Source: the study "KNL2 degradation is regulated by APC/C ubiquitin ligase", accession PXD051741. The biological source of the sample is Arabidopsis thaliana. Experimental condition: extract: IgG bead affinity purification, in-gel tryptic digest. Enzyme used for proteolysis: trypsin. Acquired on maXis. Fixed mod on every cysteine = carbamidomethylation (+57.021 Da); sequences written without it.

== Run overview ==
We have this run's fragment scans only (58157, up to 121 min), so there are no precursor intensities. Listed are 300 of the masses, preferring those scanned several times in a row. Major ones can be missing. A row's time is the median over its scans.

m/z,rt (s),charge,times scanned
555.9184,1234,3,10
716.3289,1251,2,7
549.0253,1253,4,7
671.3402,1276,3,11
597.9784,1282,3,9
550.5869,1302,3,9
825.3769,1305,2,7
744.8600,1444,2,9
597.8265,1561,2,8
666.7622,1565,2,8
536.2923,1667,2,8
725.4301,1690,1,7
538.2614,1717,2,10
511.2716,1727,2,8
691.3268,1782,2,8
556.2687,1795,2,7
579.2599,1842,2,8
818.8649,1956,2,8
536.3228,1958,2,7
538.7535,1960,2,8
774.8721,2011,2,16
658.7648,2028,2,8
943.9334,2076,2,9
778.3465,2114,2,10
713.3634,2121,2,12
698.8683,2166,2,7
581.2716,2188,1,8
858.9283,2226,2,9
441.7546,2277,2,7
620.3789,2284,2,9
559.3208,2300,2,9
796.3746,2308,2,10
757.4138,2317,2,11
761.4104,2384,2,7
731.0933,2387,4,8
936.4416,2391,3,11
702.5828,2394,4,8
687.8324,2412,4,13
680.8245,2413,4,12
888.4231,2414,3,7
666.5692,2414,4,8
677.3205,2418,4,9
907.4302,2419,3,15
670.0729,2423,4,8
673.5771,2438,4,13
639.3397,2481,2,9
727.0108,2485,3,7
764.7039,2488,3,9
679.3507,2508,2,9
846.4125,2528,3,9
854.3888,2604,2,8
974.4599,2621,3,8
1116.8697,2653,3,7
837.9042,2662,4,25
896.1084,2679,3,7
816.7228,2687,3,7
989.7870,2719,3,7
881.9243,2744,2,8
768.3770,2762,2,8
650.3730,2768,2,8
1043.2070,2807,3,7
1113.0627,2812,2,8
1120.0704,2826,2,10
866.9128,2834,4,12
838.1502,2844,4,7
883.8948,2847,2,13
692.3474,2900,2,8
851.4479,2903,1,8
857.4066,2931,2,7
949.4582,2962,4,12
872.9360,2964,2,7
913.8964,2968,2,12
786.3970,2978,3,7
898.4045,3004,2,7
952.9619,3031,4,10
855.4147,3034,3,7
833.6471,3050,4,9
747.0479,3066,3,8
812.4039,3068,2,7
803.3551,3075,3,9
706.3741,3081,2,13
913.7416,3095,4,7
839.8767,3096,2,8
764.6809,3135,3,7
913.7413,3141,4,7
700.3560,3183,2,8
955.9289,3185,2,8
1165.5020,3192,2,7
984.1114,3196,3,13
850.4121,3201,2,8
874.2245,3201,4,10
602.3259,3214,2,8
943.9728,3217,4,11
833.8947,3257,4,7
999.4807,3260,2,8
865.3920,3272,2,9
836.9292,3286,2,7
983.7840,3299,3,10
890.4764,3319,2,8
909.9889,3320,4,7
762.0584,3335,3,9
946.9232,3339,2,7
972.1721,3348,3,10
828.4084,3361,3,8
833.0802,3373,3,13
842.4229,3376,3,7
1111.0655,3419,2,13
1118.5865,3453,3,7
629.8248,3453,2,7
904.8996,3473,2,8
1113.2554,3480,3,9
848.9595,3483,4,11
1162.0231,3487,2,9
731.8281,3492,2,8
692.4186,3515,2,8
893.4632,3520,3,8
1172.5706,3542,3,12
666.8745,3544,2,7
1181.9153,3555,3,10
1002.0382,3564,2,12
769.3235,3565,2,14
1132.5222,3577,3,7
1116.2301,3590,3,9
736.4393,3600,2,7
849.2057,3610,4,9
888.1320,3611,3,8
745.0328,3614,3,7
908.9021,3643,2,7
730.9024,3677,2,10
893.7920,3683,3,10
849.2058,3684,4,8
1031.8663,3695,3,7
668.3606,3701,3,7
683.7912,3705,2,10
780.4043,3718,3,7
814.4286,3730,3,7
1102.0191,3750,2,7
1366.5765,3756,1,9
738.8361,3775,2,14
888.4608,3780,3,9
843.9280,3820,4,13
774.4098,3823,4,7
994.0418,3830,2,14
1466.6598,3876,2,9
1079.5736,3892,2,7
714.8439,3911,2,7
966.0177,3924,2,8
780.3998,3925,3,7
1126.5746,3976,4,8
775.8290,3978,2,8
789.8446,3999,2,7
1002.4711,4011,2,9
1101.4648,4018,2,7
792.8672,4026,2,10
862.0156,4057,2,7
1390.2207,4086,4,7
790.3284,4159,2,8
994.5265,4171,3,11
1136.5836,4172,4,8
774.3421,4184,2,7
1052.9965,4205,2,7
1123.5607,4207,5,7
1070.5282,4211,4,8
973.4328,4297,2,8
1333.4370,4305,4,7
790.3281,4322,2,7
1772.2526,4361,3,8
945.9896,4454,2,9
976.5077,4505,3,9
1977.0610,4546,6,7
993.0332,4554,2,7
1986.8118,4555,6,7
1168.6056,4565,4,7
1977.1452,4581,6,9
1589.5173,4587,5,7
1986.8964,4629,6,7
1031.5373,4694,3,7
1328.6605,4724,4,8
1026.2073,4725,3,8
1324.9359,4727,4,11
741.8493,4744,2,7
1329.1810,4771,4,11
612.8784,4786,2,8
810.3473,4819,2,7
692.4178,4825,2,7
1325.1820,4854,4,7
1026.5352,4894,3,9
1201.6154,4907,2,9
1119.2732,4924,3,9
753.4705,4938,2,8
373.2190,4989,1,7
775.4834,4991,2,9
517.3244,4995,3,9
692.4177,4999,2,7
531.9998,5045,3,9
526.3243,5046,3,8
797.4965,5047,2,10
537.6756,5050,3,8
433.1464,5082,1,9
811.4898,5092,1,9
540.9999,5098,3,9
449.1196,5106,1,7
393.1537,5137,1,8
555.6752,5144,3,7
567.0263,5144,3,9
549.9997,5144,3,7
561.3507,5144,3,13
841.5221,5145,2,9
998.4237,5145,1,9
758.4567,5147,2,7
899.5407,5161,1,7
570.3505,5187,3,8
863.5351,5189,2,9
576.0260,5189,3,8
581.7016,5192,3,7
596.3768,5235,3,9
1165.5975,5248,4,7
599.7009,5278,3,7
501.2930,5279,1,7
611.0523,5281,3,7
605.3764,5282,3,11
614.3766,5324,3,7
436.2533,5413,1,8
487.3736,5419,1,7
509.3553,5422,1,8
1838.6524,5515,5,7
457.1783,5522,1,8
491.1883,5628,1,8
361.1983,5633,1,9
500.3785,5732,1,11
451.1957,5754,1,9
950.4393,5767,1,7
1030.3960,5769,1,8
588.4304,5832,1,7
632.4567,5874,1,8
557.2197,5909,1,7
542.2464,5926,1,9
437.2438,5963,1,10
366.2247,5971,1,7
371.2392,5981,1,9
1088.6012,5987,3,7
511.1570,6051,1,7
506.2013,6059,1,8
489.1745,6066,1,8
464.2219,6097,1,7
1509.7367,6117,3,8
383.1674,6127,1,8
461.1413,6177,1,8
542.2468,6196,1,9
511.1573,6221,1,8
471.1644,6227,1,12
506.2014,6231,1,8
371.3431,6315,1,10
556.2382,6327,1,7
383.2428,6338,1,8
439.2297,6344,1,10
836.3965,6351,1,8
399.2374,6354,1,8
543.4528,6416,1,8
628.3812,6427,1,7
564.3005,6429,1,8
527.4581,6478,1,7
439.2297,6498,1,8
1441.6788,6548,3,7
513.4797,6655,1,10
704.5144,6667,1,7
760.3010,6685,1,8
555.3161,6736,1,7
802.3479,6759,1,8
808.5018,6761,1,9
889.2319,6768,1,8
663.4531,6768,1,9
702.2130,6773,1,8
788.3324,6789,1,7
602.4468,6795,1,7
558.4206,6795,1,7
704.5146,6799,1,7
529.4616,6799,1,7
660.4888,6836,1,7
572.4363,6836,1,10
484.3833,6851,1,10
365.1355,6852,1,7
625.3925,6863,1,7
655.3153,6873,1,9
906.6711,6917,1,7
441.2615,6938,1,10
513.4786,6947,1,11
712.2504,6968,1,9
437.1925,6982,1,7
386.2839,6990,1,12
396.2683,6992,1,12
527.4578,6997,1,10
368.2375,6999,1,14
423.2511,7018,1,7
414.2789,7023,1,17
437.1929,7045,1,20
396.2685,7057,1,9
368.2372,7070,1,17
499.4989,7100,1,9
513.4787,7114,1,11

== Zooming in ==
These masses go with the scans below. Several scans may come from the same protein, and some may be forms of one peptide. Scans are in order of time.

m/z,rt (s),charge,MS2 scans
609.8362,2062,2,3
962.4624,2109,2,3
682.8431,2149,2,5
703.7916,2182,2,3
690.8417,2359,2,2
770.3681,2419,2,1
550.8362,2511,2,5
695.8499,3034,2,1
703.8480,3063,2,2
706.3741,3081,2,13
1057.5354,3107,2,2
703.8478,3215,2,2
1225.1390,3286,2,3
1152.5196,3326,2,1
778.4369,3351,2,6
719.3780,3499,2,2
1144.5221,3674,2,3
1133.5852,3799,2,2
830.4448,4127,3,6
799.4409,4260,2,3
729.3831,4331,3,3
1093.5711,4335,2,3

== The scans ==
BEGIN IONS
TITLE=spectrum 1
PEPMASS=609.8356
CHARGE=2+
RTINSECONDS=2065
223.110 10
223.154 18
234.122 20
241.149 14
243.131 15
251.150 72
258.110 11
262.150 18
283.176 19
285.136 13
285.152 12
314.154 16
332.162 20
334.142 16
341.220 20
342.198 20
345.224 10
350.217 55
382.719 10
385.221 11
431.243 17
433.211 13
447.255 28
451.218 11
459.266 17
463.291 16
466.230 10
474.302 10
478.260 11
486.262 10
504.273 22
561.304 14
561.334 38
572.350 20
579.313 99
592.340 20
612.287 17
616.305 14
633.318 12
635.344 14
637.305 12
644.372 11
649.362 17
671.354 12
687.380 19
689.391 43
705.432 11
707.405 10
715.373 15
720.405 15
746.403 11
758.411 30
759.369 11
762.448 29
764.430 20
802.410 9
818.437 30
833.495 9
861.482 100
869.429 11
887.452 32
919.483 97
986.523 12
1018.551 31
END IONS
What each peak is: 262.15: y_2, 474.30: y_4, 561.33: y_5, 689.39: y_6, 818.44: y_7, 919.48: y_8, 1018.55: y_9
Plausible peptides:
1. SLVTEQSLVSR (prob. 99%)
Protein: Protein transport protein SEC31 homolog B (SEC31B, Q8L611)

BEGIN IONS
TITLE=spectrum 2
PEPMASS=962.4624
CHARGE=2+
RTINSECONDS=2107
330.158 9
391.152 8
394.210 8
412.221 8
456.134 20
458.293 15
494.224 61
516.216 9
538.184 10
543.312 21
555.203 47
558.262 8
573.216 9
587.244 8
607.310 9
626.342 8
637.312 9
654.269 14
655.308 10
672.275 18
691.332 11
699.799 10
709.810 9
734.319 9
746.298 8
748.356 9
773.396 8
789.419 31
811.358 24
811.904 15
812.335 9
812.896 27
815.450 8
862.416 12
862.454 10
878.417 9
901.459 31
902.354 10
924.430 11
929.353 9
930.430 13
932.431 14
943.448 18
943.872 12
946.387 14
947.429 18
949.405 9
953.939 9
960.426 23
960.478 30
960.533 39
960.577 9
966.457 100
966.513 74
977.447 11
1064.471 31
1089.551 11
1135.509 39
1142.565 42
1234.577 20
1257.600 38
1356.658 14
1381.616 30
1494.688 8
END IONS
What each peak is: 412.22: b_4-H2O, 458.29: y_4, 543.31: b_5, 789.42: b_7, 862.42: y_8, 953.94: p-NH3++, 960.43: y_9-NH3, 977.45: y_9, 1064.47: y_10, 1135.51: y_11, 1234.58: y_12, 1381.62: y_13, 1494.69: y_14
Plausible peptides:
1. VTTQIM(ox)VASDDDSSPTLK (prob. 90%)
Protein: Protein transport protein SEC31 homolog B (SEC31B, Q8L611)

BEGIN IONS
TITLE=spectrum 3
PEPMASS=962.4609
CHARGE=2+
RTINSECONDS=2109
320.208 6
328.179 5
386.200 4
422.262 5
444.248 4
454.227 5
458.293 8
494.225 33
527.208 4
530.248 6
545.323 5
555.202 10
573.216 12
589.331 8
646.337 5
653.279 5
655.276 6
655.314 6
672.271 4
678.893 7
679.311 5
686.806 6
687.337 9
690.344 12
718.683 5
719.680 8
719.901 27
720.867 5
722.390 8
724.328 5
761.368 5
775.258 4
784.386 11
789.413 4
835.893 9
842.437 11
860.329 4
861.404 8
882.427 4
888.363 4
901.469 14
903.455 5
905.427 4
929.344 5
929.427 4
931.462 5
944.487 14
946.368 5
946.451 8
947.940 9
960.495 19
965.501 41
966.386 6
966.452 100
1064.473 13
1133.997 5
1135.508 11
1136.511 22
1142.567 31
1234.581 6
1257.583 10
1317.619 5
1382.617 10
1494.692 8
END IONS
The same precursor as scan 2 and at about the same time. Recurring here: scan 2's b_7, y_4, y_10, y_11, y_12 and y_14.
What each peak is: 458.29: y_4, 545.32: y_5, 690.34: b_6, 789.41: b_7, 842.44: b_8-H2O, 1064.47: y_10, 1135.51: y_11, 1234.58: y_12, 1317.62: y_13-CH4SO, 1494.69: y_14
Plausible peptides:
1. VTTQIM(ox)VASDDDSSPTLK (prob. 90%)
Protein: Protein transport protein SEC31 homolog B (SEC31B, Q8L611)

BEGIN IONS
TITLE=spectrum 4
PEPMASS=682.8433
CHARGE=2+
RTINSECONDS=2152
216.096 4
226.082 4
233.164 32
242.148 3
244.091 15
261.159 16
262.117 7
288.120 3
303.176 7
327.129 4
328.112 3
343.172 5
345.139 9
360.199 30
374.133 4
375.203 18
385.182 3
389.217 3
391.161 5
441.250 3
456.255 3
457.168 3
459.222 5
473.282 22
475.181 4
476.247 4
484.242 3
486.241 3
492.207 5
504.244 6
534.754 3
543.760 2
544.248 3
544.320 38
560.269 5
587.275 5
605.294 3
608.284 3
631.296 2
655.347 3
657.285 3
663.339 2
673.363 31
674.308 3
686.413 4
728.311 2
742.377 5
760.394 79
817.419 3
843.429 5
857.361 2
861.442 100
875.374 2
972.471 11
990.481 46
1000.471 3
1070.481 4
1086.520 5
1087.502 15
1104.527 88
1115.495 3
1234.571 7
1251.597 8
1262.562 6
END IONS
What each peak is: 216.10: int(NE-CO), 226.08: int(NE-H2O), 233.16: a_2, 242.15: int(ALG), 244.09: int(NE), 261.16: b_2, 262.12: int(FN), 288.12: int(SEA), 303.18: y_3, 327.13: int(NET-H2O), 343.17: y_4-NH3, 345.14: int(NET), 360.20: y_4, 375.20: b_3, 391.16: int(FNE), 456.26: y_5-NH3, 473.28: y_5, 476.25: a_4, 492.21: int(FNET), 504.24: b_4, 543.76: y_11-H2O++, 544.32: y_6, 605.29: b_5, 655.35: y_7-H2O, 673.36: y_7, 674.31: b_6-H2O, 742.38: y_8-H2O, 760.39: y_8, 843.43: y_9-H2O, 861.44: y_9, 875.37: b_8-NH3, 972.47: y_10-H2O, 990.48: y_10, 1086.52: y_11-H2O, 1087.50: y_11-NH3, 1104.53: y_11, 1234.57: y_12-NH3, 1251.60: y_12
Plausible peptides:
1. LFNETSEALGGAR (prob. 99%)
Protein: Protein transport protein SEC31 homolog B (SEC31B, Q8L611)

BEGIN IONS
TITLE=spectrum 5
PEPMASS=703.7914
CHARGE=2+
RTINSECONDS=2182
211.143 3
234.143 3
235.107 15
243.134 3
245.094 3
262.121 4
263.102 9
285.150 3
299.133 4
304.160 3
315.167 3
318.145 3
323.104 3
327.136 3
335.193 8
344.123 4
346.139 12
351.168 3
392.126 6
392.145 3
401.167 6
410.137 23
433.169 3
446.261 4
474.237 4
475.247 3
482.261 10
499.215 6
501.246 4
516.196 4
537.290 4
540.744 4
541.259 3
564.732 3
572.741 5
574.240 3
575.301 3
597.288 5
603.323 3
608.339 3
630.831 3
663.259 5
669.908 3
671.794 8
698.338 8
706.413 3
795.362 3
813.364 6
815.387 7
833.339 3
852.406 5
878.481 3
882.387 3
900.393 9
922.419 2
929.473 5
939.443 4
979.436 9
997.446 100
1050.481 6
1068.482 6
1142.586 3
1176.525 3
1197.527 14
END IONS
What each peak is: 235.11: a_2, 245.09: b_2-H2O, 263.10: b_2, 335.19: y_3, 346.14: b_3-CH4SO, 392.13: b_3-H2O, 401.17: int(PSDT), 410.14: b_3, 482.26: y_4, 516.20: int(PSDTD), 540.74: y_10-CH4SO++, 572.74: y_10++, 597.29: y_5, 663.26: int(PSDTDF), 671.79: p-CH4SO++, 698.34: y_6, 795.36: y_7-H2O, 813.36: y_7, 882.39: y_8-H2O, 900.39: y_8, 979.44: y_9-H2O, 997.45: y_9
Plausible peptides:
1. DFM(ox)PSDTDFSTK (prob. 99%)
Protein: Protein transport protein SEC31 homolog B (SEC31B, Q8L611)

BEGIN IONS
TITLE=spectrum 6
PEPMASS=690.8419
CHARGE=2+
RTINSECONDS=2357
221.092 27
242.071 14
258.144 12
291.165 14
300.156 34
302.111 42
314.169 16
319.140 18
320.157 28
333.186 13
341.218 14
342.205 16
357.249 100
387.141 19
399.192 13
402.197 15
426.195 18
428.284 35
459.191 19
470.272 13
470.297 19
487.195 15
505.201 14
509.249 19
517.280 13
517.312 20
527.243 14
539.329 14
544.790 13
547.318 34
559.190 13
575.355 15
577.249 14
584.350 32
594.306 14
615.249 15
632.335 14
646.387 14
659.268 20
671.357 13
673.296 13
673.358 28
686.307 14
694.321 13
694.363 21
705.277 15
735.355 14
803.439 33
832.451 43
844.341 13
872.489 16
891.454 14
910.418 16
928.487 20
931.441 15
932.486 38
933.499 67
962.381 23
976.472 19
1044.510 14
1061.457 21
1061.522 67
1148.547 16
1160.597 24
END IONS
What each peak is: 221.09: b_2, 320.16: b_3, 357.25: y_3, 428.28: y_4, 505.20: int(ENNF), 575.36: y_5, 803.44: y_7, 932.49: y_8, 1044.51: y_9-NH3, 1061.52: y_9, 1160.60: y_10
Plausible peptides:
1. YGVEENNFAPLK (prob. 99%)
Protein: a variant or close relative of Protein transport protein SEC31 homolog B (SEC31B, Q8L611)

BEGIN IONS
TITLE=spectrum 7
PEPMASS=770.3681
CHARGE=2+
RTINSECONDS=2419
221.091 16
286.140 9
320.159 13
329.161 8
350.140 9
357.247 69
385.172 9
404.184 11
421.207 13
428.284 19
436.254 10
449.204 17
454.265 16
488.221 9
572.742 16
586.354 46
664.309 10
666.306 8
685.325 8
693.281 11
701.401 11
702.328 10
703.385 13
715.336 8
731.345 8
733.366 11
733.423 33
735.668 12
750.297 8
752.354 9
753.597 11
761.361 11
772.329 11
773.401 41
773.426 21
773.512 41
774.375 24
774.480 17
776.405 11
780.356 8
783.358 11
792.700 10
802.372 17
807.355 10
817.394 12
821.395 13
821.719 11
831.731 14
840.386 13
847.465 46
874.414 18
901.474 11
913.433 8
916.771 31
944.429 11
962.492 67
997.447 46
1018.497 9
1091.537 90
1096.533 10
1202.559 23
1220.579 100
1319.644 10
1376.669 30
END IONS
What each peak is: 221.09: b_2, 286.14: int(GVE), 320.16: b_3, 357.25: y_3, 421.21: a_4, 428.28: y_4, 449.20: b_4, 586.35: y_6, 693.28: b_6, 733.42: y_7, 761.36: p-H2O++, 847.47: y_8, 962.49: y_9, 1091.54: y_10, 1202.56: y_11-H2O, 1220.58: y_11, 1319.64: y_12, 1376.67: y_13
Plausible peptides:
1. YGVEEN(deam)NFGTAPLK (prob. 99%)
Protein: Protein transport protein SEC31 homolog B (SEC31B, Q8L611)

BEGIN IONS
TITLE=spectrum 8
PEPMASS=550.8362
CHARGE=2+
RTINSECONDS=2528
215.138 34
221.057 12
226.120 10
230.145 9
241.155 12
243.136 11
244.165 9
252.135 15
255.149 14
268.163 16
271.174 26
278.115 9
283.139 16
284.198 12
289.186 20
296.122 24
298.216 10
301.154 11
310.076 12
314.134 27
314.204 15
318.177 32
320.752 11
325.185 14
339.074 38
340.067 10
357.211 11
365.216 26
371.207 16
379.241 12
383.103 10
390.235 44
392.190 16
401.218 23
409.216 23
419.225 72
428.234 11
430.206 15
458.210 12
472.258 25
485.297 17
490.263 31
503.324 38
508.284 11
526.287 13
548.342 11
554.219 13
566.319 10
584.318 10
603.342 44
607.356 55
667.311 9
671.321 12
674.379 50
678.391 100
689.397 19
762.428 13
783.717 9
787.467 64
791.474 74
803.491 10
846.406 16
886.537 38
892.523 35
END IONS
What each peak is: 215.14: b_2, 284.20: int(VLA), 301.15: y_3-NH3, 314.20: b_3, 318.18: y_3, 357.21: int(ALAT), 401.22: y_4-H2O, 419.23: y_4, 472.26: y_5-H2O, 490.26: y_5, 603.34: y_6, 674.38: y_7, 787.47: y_8, 886.54: y_9
Plausible peptides:
1. TLVLALATGNK (prob. 99%)
Protein: Protein transport protein SEC31 homolog B (SEC31B, Q8L611)

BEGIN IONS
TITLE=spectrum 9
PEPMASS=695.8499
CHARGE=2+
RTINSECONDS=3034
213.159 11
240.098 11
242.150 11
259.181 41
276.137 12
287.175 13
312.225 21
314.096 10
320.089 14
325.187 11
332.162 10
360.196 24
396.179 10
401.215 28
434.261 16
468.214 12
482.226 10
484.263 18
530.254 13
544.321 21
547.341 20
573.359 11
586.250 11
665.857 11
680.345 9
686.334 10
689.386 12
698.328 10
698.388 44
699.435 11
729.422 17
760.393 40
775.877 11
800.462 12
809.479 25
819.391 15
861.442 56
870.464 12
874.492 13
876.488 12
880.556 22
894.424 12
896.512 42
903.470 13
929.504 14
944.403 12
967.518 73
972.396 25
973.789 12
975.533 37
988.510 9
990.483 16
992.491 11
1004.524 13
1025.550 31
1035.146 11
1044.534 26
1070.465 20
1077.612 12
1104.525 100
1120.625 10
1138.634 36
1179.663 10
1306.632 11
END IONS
Against scan 4, the neutral mass is about 26.01 Da heavier. The peaks in common include that scan's y_4, y_6, y_8, y_9, y_10 and y_11. Moved by the same mass: that scan's b_2 to 287.18, b_3 to 401.22, b_4 to 530.25.
What each peak is: 242.15: int(ALG), 259.18: a_2, 287.18: b_2, 360.20: y_4, 401.22: b_3, 530.25: b_4, 544.32: y_6, 760.39: y_8, 861.44: y_9, 990.48: y_10, 1104.53: y_11
Plausible peptides:
1. (+26)-LFNETSEALGGAR (prob. 80%)
Protein: Protein transport protein SEC31 homolog B (SEC31B, Q8L611), if the peptide is right

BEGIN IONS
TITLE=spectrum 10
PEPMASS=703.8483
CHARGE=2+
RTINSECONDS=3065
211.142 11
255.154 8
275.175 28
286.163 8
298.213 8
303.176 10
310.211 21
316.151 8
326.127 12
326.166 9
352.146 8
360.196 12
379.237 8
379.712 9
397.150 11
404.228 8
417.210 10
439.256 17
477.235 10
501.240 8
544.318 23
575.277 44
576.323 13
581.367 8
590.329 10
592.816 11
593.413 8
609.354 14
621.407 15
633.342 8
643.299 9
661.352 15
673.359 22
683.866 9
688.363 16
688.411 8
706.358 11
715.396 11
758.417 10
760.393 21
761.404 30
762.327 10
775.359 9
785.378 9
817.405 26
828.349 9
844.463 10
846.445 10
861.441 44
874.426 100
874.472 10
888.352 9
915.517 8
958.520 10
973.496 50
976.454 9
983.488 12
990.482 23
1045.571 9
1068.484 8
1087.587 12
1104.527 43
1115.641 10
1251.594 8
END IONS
Compared with scan 4, this peptide measures about 42.01 Da heavier. Recurring here: scan 4's y_4, y_6, y_7, y_8, y_9, y_10 and y_12. Moved by the same mass: scan 4's b_3 to 417.21.
What each peak is: 275.18: a_2, 360.20: y_4, 417.21: b_3, 544.32: y_6, 673.36: y_7, 760.39: y_8, 861.44: y_9, 990.48: y_10, 1104.53: b_10, 1251.59: y_12
Plausible peptides:
1. (ac)-LFNETSEALGGAR (prob. 85%)
Protein: Protein transport protein SEC31 homolog B (SEC31B, Q8L611)

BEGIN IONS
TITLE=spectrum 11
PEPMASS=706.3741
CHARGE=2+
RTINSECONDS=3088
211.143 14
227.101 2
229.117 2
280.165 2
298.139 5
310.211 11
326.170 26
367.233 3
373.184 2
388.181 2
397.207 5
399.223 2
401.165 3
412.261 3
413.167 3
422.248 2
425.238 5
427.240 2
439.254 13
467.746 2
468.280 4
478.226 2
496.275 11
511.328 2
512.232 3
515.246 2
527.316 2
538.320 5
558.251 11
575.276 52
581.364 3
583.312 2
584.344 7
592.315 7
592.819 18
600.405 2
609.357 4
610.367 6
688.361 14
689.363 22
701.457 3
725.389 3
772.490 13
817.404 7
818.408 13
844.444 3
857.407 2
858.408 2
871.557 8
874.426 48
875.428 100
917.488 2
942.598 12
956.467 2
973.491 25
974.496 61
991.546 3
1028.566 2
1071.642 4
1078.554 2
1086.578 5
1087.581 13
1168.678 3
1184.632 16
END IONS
What each peak is: 229.12: b_2, 310.21: int(PLV), 326.17: b_3, 367.23: int(PLVG), 373.18: y_3-H2O, 397.21: int(GEIP), 399.22: int(LVGE), 401.17: int(PSSE), 439.25: b_4, 478.23: y_4, 496.28: int(PLVGE), 538.32: b_5, 558.25: y_5-NH3, 575.28: y_5, 583.31: y_11-H2O++, 592.32: y_11++, 609.36: int(PLVGEI), 688.36: y_6, 817.40: y_7, 857.41: y_8-NH3, 874.43: y_8, 956.47: y_9-NH3, 973.49: y_9, 1086.58: y_10
Plausible peptides:
1. DLPLVGEIPSSER (prob. 99%)
Protein: Protein transport protein SEC31 homolog B (SEC31B, Q8L611)

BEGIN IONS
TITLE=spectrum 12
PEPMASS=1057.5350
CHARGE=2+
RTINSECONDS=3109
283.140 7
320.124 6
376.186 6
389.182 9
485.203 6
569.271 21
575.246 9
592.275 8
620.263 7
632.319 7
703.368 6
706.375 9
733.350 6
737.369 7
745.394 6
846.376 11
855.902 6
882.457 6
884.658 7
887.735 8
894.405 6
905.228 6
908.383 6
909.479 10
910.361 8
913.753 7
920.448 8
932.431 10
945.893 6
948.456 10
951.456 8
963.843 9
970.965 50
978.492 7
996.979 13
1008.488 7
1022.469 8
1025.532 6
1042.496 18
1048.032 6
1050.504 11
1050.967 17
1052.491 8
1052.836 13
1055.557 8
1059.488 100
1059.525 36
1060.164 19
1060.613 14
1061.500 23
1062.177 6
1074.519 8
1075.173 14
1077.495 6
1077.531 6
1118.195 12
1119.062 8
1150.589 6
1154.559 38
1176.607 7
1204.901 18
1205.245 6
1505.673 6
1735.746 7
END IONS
What each peak is: 920.45: b_9-H2O, 1059.53: y_10-H2O, 1077.53: y_10, 1176.61: y_11
Plausible peptides:
1. M(ox)ADALVIAHVGGTALWESTR (prob. 60%)
Protein: Protein transport protein SEC31 homolog B (SEC31B, Q8L611), if the peptide is right

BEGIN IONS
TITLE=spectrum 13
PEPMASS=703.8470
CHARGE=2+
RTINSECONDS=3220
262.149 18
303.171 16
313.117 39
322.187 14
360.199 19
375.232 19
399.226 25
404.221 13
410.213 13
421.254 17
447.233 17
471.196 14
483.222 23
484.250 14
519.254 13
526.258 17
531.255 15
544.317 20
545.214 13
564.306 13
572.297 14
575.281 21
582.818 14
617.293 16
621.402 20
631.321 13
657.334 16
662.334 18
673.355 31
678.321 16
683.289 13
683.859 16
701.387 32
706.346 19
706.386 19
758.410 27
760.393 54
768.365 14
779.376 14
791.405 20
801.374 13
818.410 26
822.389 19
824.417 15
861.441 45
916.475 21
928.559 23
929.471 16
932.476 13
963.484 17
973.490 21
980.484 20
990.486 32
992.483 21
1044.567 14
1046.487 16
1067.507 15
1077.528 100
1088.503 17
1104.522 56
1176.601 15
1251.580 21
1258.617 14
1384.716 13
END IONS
The same precursor as scan 10, but 3 min later. Recurring here: scan 10's b_10, y_4, y_6, y_7, y_8, y_9, y_10 and y_12.
What each peak is: 303.17: b_2, 360.20: y_4, 544.32: y_6, 617.29: y_12-H2O++, 673.36: y_7, 760.39: y_8, 861.44: y_9, 990.49: y_10, 1104.52: b_10, 1251.58: y_12
Plausible peptides:
1. (ac)-LFNETSEALGGAR (prob. 75%)
Protein: Protein transport protein SEC31 homolog B (SEC31B, Q8L611), if the peptide is right

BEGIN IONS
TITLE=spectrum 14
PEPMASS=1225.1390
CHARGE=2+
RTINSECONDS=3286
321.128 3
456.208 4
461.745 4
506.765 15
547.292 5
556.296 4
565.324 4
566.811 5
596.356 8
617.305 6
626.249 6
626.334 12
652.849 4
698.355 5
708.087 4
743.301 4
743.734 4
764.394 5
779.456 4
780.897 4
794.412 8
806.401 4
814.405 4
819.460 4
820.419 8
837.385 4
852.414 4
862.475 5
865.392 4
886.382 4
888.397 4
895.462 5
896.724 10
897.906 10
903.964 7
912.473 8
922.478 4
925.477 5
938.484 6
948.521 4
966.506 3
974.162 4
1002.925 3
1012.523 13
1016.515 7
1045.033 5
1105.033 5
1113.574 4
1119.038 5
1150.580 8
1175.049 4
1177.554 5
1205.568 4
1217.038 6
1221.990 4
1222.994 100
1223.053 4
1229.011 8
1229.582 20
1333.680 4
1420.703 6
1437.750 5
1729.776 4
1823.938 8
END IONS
What each peak is: 596.36: y_6, 626.33: b_6, 764.39: y_15++, 794.41: b_8, 903.96: y_19-NH3++, 912.47: y_19++, 922.48: b_10, 948.52: y_10-CH4SO, 1012.52: y_10, 1113.57: y_11, 1420.70: b_15-NH3, 1437.75: b_15, 1823.94: y_19
Plausible peptides:
1. MPQVVAPAAGPIGFTPM(ox)ATPGVAPR (prob. 90%)
Protein: Protein transport protein SEC31 homolog B (SEC31B, Q8L611)

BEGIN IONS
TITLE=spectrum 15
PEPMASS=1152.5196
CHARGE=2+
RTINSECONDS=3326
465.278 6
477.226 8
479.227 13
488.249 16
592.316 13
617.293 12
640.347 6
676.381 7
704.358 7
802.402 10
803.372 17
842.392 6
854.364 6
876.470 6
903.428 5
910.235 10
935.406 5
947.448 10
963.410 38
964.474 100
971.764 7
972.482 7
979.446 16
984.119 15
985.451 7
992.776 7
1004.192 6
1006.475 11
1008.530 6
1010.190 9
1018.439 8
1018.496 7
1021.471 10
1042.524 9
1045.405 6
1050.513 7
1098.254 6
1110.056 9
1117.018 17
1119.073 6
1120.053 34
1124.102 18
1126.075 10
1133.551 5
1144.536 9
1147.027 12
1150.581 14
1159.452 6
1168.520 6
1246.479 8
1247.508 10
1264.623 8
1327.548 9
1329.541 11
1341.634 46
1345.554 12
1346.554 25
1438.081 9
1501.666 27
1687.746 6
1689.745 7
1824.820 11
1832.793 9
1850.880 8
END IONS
What each peak is: 479.23: y_4, 488.25: b_5, 592.32: y_5, 617.29: b_6, 803.37: b_7, 935.41: a_8, 963.41: b_8, 1042.52: y_9, 1341.63: y_12, 1501.67: y_13, 1687.75: y_14
Plausible peptides:
1. GVIAM(ox)EWCPSDSSYLLTCAK (prob. 90%)
Protein: Protein transport protein SEC31 homolog B (SEC31B, Q8L611)

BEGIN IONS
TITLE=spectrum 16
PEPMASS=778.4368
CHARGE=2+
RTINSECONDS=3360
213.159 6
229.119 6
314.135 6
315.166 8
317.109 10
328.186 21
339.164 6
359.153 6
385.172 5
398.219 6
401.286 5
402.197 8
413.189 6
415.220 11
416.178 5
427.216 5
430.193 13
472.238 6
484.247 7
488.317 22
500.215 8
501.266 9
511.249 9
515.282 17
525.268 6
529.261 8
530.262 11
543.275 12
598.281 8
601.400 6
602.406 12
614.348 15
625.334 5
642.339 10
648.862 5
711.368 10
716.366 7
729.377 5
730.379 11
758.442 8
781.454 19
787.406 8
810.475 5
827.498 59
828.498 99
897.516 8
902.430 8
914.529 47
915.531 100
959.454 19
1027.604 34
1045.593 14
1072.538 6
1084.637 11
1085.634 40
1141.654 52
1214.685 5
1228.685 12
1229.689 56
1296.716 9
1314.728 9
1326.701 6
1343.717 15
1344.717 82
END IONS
What each peak is: 213.16: b_2, 314.14: int(SPE), 315.17: int(SGGL), 317.11: int(DSGG), 328.19: b_3, 401.29: y_3, 415.22: b_4, 427.22: int(LSPE), 472.24: b_5, 488.32: y_4, 501.27: a_6, 511.25: b_6-H2O, 529.26: b_6, 601.40: y_5, 614.35: a_7, 642.34: b_7, 711.37: b_8-H2O, 729.38: b_8, 810.48: y_7-NH3, 827.50: y_7, 914.53: y_8, 1027.60: y_9, 1084.64: y_10, 1141.65: y_11, 1228.69: y_12, 1326.70: y_13-NH3, 1343.72: y_13
Plausible peptides:
1. VLDSGGLSPELSILR (prob. 99%)
Protein: Protein transport protein SEC31 homolog B (SEC31B, Q8L611)

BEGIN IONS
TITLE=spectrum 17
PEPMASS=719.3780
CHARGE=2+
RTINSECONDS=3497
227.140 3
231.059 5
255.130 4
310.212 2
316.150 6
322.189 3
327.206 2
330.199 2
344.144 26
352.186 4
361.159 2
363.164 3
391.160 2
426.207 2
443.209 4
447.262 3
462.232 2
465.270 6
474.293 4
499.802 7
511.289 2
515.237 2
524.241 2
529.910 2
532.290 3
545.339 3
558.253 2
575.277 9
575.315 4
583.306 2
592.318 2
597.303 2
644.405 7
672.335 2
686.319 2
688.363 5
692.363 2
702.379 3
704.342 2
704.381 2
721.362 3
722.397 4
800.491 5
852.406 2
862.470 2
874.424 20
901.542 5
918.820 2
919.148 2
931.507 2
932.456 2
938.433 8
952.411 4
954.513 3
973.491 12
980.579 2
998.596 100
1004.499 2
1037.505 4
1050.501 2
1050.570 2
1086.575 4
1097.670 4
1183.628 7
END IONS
Against scan 11, the neutral mass is about 26.01 Da heavier. Recurring here: that scan's y_5, y_6, y_8, y_9, y_10 and y_11++. Moved by the same mass: scan 11's b_2 to 255.13, b_3 to 352.19, b_4 to 465.27.
What each peak is: 227.14: a_2, 255.13: b_2, 310.21: int(PLV), 352.19: b_3, 447.26: b_4-H2O, 465.27: b_4, 558.25: y_5-NH3, 575.28: y_5, 592.32: y_11++, 688.36: y_6, 874.42: y_8, 973.49: y_9, 1086.58: y_10, 1183.63: y_11
Plausible peptides:
1. (+26)-DLPLVGEIPSSER (prob. 85%)
Protein: Protein transport protein SEC31 homolog B (SEC31B, Q8L611)

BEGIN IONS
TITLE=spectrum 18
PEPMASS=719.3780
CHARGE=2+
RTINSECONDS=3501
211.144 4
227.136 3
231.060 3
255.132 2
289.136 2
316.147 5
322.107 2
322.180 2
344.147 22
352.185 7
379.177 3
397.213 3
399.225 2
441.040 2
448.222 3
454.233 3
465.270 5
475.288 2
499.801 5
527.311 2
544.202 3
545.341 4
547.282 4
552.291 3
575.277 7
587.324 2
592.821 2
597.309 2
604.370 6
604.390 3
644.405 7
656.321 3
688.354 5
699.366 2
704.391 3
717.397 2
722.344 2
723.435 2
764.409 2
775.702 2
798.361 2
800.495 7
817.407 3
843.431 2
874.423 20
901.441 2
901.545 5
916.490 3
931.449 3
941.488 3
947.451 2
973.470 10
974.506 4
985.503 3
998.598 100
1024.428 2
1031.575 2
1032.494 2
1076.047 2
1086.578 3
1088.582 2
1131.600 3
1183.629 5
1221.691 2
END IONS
The same precursor as scan 17 and at about the same time. The peaks in common include scan 17's b_2, b_3, b_4, y_5, y_6, y_8, y_10 and y_11.
What each peak is: 227.14: a_2, 255.13: b_2, 352.19: b_3, 465.27: b_4, 575.28: y_5, 688.35: y_6, 817.41: y_7, 874.42: y_8, 1086.58: y_10, 1183.63: y_11
Plausible peptides:
1. (+26)-DLPLVGEIPSSER (prob. 90%)
Protein: Protein transport protein SEC31 homolog B (SEC31B, Q8L611)

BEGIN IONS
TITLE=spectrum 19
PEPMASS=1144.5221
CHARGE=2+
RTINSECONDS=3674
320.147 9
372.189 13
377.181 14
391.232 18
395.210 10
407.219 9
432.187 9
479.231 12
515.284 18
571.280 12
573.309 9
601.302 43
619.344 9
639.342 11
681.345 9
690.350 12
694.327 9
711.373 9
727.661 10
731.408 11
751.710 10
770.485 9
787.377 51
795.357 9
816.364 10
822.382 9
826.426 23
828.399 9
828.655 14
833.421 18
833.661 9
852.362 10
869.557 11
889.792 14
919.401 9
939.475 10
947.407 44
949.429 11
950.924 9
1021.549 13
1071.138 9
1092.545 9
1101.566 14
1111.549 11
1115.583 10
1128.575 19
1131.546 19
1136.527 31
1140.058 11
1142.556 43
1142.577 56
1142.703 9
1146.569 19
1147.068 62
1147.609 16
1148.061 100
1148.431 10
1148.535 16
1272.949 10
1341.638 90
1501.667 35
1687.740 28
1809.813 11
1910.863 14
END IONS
Against scan 15, this peptide measures about 16.00 Da lighter. Shared peaks include scan 15's y_4, y_12, y_13 and y_14. Shifted by that mass: that scan's b_6 to 601.30, b_7 to 787.38, b_8 to 947.41.
What each peak is: 479.23: y_4, 573.31: a_6, 601.30: b_6, 787.38: b_7, 947.41: b_8, 1341.64: y_12, 1501.67: y_13, 1687.74: y_14, 1809.81: b_16, 1910.86: b_17
Plausible peptides:
1. GVIAMEWCPSDSSYLLTCAK (prob. 90%)
Protein: Protein transport protein SEC31 homolog B (SEC31B, Q8L611)

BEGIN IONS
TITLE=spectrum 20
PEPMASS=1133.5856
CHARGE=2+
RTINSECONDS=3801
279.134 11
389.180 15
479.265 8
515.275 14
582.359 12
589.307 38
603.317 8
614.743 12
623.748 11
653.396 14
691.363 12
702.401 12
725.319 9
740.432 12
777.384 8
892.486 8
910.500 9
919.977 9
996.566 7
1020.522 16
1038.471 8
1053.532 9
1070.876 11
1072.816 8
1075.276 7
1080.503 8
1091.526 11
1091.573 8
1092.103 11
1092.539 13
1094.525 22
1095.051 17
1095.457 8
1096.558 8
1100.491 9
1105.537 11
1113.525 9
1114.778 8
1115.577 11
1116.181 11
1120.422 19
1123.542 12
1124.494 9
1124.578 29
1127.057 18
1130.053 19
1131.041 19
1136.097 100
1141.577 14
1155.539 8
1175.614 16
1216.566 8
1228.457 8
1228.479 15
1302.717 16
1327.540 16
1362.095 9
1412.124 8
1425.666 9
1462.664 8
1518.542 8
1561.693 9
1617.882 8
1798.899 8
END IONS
What each peak is: 582.36: b_5, 589.31: y_4, 653.40: b_6, 702.40: y_5, 740.43: b_7, 910.50: b_9-H2O, 1091.57: b_10, 1124.58: p-H2O++, 1175.61: y_10
Plausible peptides:
1. VQQILASTSYN(deam)GTTVIWDLR (prob. 50%)
Protein: Protein transport protein SEC31 homolog B (SEC31B, Q8L611), if the peptide is right

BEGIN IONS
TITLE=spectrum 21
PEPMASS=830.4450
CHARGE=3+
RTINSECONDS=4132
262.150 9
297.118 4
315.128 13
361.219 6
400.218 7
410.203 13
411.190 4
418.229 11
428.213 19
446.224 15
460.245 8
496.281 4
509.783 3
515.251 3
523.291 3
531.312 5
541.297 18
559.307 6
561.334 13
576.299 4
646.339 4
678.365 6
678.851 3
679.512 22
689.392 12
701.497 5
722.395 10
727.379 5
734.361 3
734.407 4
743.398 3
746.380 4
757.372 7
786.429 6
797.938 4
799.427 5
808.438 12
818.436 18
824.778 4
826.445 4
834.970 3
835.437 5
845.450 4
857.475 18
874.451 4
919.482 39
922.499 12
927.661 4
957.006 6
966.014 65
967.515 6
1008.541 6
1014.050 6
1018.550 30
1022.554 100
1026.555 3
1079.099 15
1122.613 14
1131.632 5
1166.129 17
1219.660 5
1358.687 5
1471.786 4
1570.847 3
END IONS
Against scan 1, this peptide measures about 1270.66 Da heavier. The peaks in common include that scan's y_2, y_5, y_6, y_7, y_8 and y_9.
What each peak is: 262.15: y_2, 315.13: b_4-H2O, 361.22: y_3, 418.23: a_5, 428.21: b_5-H2O, 446.22: b_5, 460.25: y_8++, 509.78: y_9++, 531.31: a_6, 541.30: b_6-H2O, 559.31: b_6, 561.33: y_5, 646.34: b_7, 678.37: y_12++, 689.39: y_6, 727.38: b_14-H2O++, 757.37: b_8-H2O, 808.44: y_14++, 818.44: y_7, 874.45: b_9, 919.48: y_8, 922.50: y_16++, 957.01: y_17-H2O++, 966.01: y_17++, 1014.05: y_18-NH3++, 1018.55: y_9, 1022.55: y_18++, 1079.10: y_19++, 1122.61: y_20++, 1131.63: y_10, 1166.13: y_21++, 1358.69: b_13, 1471.79: b_14, 1570.85: b_15
Plausible peptides:
1. GTSSILSEVFLHSLVTEQSLVSR (prob. 99%)
Protein: Protein transport protein SEC31 homolog B (SEC31B, Q8L611)

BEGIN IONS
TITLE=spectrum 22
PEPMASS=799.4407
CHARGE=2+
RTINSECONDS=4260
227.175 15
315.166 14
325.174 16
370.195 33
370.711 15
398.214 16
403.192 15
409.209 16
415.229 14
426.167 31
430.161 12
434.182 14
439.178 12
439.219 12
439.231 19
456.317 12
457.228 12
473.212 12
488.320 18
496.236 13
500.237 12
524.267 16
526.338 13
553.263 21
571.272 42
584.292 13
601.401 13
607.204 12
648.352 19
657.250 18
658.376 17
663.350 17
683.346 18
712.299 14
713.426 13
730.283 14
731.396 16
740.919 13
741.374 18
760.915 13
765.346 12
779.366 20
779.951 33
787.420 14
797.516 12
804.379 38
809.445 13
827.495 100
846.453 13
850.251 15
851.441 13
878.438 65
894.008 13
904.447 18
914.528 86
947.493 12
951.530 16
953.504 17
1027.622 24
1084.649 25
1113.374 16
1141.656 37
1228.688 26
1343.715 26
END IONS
Compared with scan 16, the neutral mass is about 42.01 Da heavier. The peaks in common include scan 16's y_5, y_7, y_8, y_9, y_10, y_11, y_12 and y_13. Moved by the same mass: that scan's b_3 to 370.20, b_4 to 457.23, b_6 to 571.27.
What each peak is: 227.18: a_2, 315.17: int(SGGL), 370.20: b_3, 439.22: b_4-H2O, 457.23: b_4, 488.32: y_4, 496.24: b_5-H2O, 553.26: b_6-H2O, 571.27: b_6, 601.40: y_5, 663.35: y_13-H2O++, 713.43: y_6-NH3, 827.50: y_7, 914.53: y_8, 1027.62: y_9, 1084.65: y_10, 1141.66: y_11, 1228.69: y_12, 1343.72: y_13
Plausible peptides:
1. (ac)-VLDSGGLSPELSILR (prob. 90%)
Protein: Protein transport protein SEC31 homolog B (SEC31B, Q8L611)

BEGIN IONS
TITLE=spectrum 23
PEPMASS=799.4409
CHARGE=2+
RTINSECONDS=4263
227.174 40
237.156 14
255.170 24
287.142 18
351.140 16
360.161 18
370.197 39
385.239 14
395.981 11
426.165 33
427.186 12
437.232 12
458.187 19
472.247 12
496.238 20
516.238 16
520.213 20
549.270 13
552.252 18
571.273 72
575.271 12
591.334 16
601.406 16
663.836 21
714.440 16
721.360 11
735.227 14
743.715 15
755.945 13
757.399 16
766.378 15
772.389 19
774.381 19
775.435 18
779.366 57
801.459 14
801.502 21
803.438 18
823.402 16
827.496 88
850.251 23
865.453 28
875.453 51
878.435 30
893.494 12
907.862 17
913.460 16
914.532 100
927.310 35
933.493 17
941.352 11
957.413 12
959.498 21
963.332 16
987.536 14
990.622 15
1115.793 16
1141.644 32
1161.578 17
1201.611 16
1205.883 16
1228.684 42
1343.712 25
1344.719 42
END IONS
Same precursor as scan 22 and at about the same time. Shared peaks include scan 22's b_3, b_6, y_5, y_7, y_8, y_11, y_12 and y_13.
What each peak is: 227.17: a_2, 237.16: b_2-H2O, 255.17: b_2, 370.20: b_3, 496.24: b_5-H2O, 571.27: b_6, 601.41: y_5, 827.50: y_7, 914.53: y_8, 1141.64: y_11, 1228.68: y_12, 1343.71: y_13
Plausible peptides:
1. (ac)-VLDSGGLSPELSILR (prob. 90%)
Protein: Protein transport protein SEC31 homolog B (SEC31B, Q8L611)

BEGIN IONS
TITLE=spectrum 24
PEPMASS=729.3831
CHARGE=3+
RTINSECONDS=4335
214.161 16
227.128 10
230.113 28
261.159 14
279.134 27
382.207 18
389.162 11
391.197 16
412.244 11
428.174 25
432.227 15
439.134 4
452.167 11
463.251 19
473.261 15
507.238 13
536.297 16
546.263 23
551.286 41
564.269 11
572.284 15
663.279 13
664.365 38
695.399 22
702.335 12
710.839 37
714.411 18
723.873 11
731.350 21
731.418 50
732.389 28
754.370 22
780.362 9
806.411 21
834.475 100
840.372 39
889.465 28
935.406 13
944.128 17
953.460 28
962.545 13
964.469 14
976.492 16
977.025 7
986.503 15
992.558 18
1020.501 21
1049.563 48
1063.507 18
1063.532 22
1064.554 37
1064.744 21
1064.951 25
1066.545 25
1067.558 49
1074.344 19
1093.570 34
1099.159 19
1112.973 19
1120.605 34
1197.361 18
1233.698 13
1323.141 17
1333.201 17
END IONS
What each peak is: 261.16: b_2, 432.23: y_4-H2O, 473.26: y_9-NH3++, 551.29: y_5, 664.37: y_6, 834.48: y_8, 840.37: b_7, 953.46: b_8, 1049.56: y_10, 1066.55: b_9, 1093.57: p++, 1120.61: y_11, 1233.70: y_12
Plausible peptides:
1. LFESYAEILASQGLLTTAMK (prob. 90%)
Protein: Protein transport protein SEC31 homolog B (SEC31B, Q8L611)

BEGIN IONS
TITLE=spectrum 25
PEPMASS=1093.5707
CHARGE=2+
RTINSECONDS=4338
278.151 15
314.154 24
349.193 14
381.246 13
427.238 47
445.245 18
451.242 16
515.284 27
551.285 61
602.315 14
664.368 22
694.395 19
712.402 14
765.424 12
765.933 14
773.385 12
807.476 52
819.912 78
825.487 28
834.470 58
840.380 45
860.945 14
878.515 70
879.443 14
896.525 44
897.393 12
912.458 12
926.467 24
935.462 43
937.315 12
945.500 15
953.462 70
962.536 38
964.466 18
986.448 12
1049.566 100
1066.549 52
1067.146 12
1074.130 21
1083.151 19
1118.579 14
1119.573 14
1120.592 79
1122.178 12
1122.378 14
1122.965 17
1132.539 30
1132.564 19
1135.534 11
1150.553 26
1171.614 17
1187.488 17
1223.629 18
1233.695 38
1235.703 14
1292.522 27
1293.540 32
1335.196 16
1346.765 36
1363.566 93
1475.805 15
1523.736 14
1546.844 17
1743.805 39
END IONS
Same neutral mass as scan 24, in a different charge state and at about the same time. The peaks in common include that scan's b_8, b_9, y_5, y_6, y_8, y_10, y_11 and y_12.
What each peak is: 278.15: y_2, 349.19: y_3, 551.29: y_5, 664.37: y_6, 765.42: y_15-NH3++, 834.47: y_8, 840.38: b_7, 935.46: b_8-H2O, 945.50: y_9-NH3, 953.46: b_8, 962.54: y_9, 1049.57: y_10, 1066.55: b_9, 1119.57: b_10-H2O, 1120.59: y_11, 1233.70: y_12, 1346.77: y_13, 1475.81: y_14, 1546.84: y_15
Plausible peptides:
1. LFESYAEILASQGLLTTAMK (prob. 99%)
Protein: Protein transport protein SEC31 homolog B (SEC31B, Q8L611)
Probable second peptide in the scan: MLSIPGLIAPNEIQDEM(ox)VDS [z=2] - 445.25: b_4, 712.40: b_7, 825.49: b_8, 896.53: b_9, 1292.52: y_11, 1363.57: y_12, 1743.81: y_16

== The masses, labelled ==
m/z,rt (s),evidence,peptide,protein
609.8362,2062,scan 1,SLVTEQSLVSR,SEC31B
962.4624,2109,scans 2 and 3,VTTQIM(ox)VASDDDSSPTLK,SEC31B
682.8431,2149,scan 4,LFNETSEALGGAR,SEC31B
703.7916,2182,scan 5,DFM(ox)PSDTDFSTK,SEC31B
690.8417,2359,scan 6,YGVEENNFAPLK,a variant or close relative of SEC31B
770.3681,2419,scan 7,YGVEEN(deam)NFGTAPLK,SEC31B
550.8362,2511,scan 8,TLVLALATGNK,SEC31B
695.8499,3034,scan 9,(+26)-LFNETSEALGGAR (uncertain),"SEC31B, if the peptide is right"
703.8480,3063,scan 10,(ac)-LFNETSEALGGAR,SEC31B
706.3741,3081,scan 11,DLPLVGEIPSSER,SEC31B
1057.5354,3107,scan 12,M(ox)ADALVIAHVGGTALWESTR (uncertain),"SEC31B, if the peptide is right"
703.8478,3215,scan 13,(ac)-LFNETSEALGGAR (uncertain),"SEC31B, if the peptide is right"
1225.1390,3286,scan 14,MPQVVAPAAGPIGFTPM(ox)ATPGVAPR,SEC31B
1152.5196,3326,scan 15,GVIAM(ox)EWCPSDSSYLLTCAK,SEC31B
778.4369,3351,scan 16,VLDSGGLSPELSILR,SEC31B
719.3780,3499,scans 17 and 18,(+26)-DLPLVGEIPSSER,SEC31B
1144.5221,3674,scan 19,GVIAMEWCPSDSSYLLTCAK,SEC31B
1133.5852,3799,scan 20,VQQILASTSYN(deam)GTTVIWDLR (uncertain),"SEC31B, if the peptide is right"
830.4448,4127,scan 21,GTSSILSEVFLHSLVTEQSLVSR,SEC31B
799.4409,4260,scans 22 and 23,(ac)-VLDSGGLSPELSILR,SEC31B
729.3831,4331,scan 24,LFESYAEILASQGLLTTAMK,SEC31B
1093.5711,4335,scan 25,LFESYAEILASQGLLTTAMK,SEC31B

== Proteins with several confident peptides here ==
- Scans 1, 2, 3, 4, 5, 6, 7, 8, 10, 11, 14, 15, 16, 17, 18, 19, 21, 22, 23, 24 and 25: 13 peptides of Protein transport protein SEC31 homolog B (SEC31B, Q8L611) or of its close relatives. Scans 9, 12, 13 and 20 may belong here too.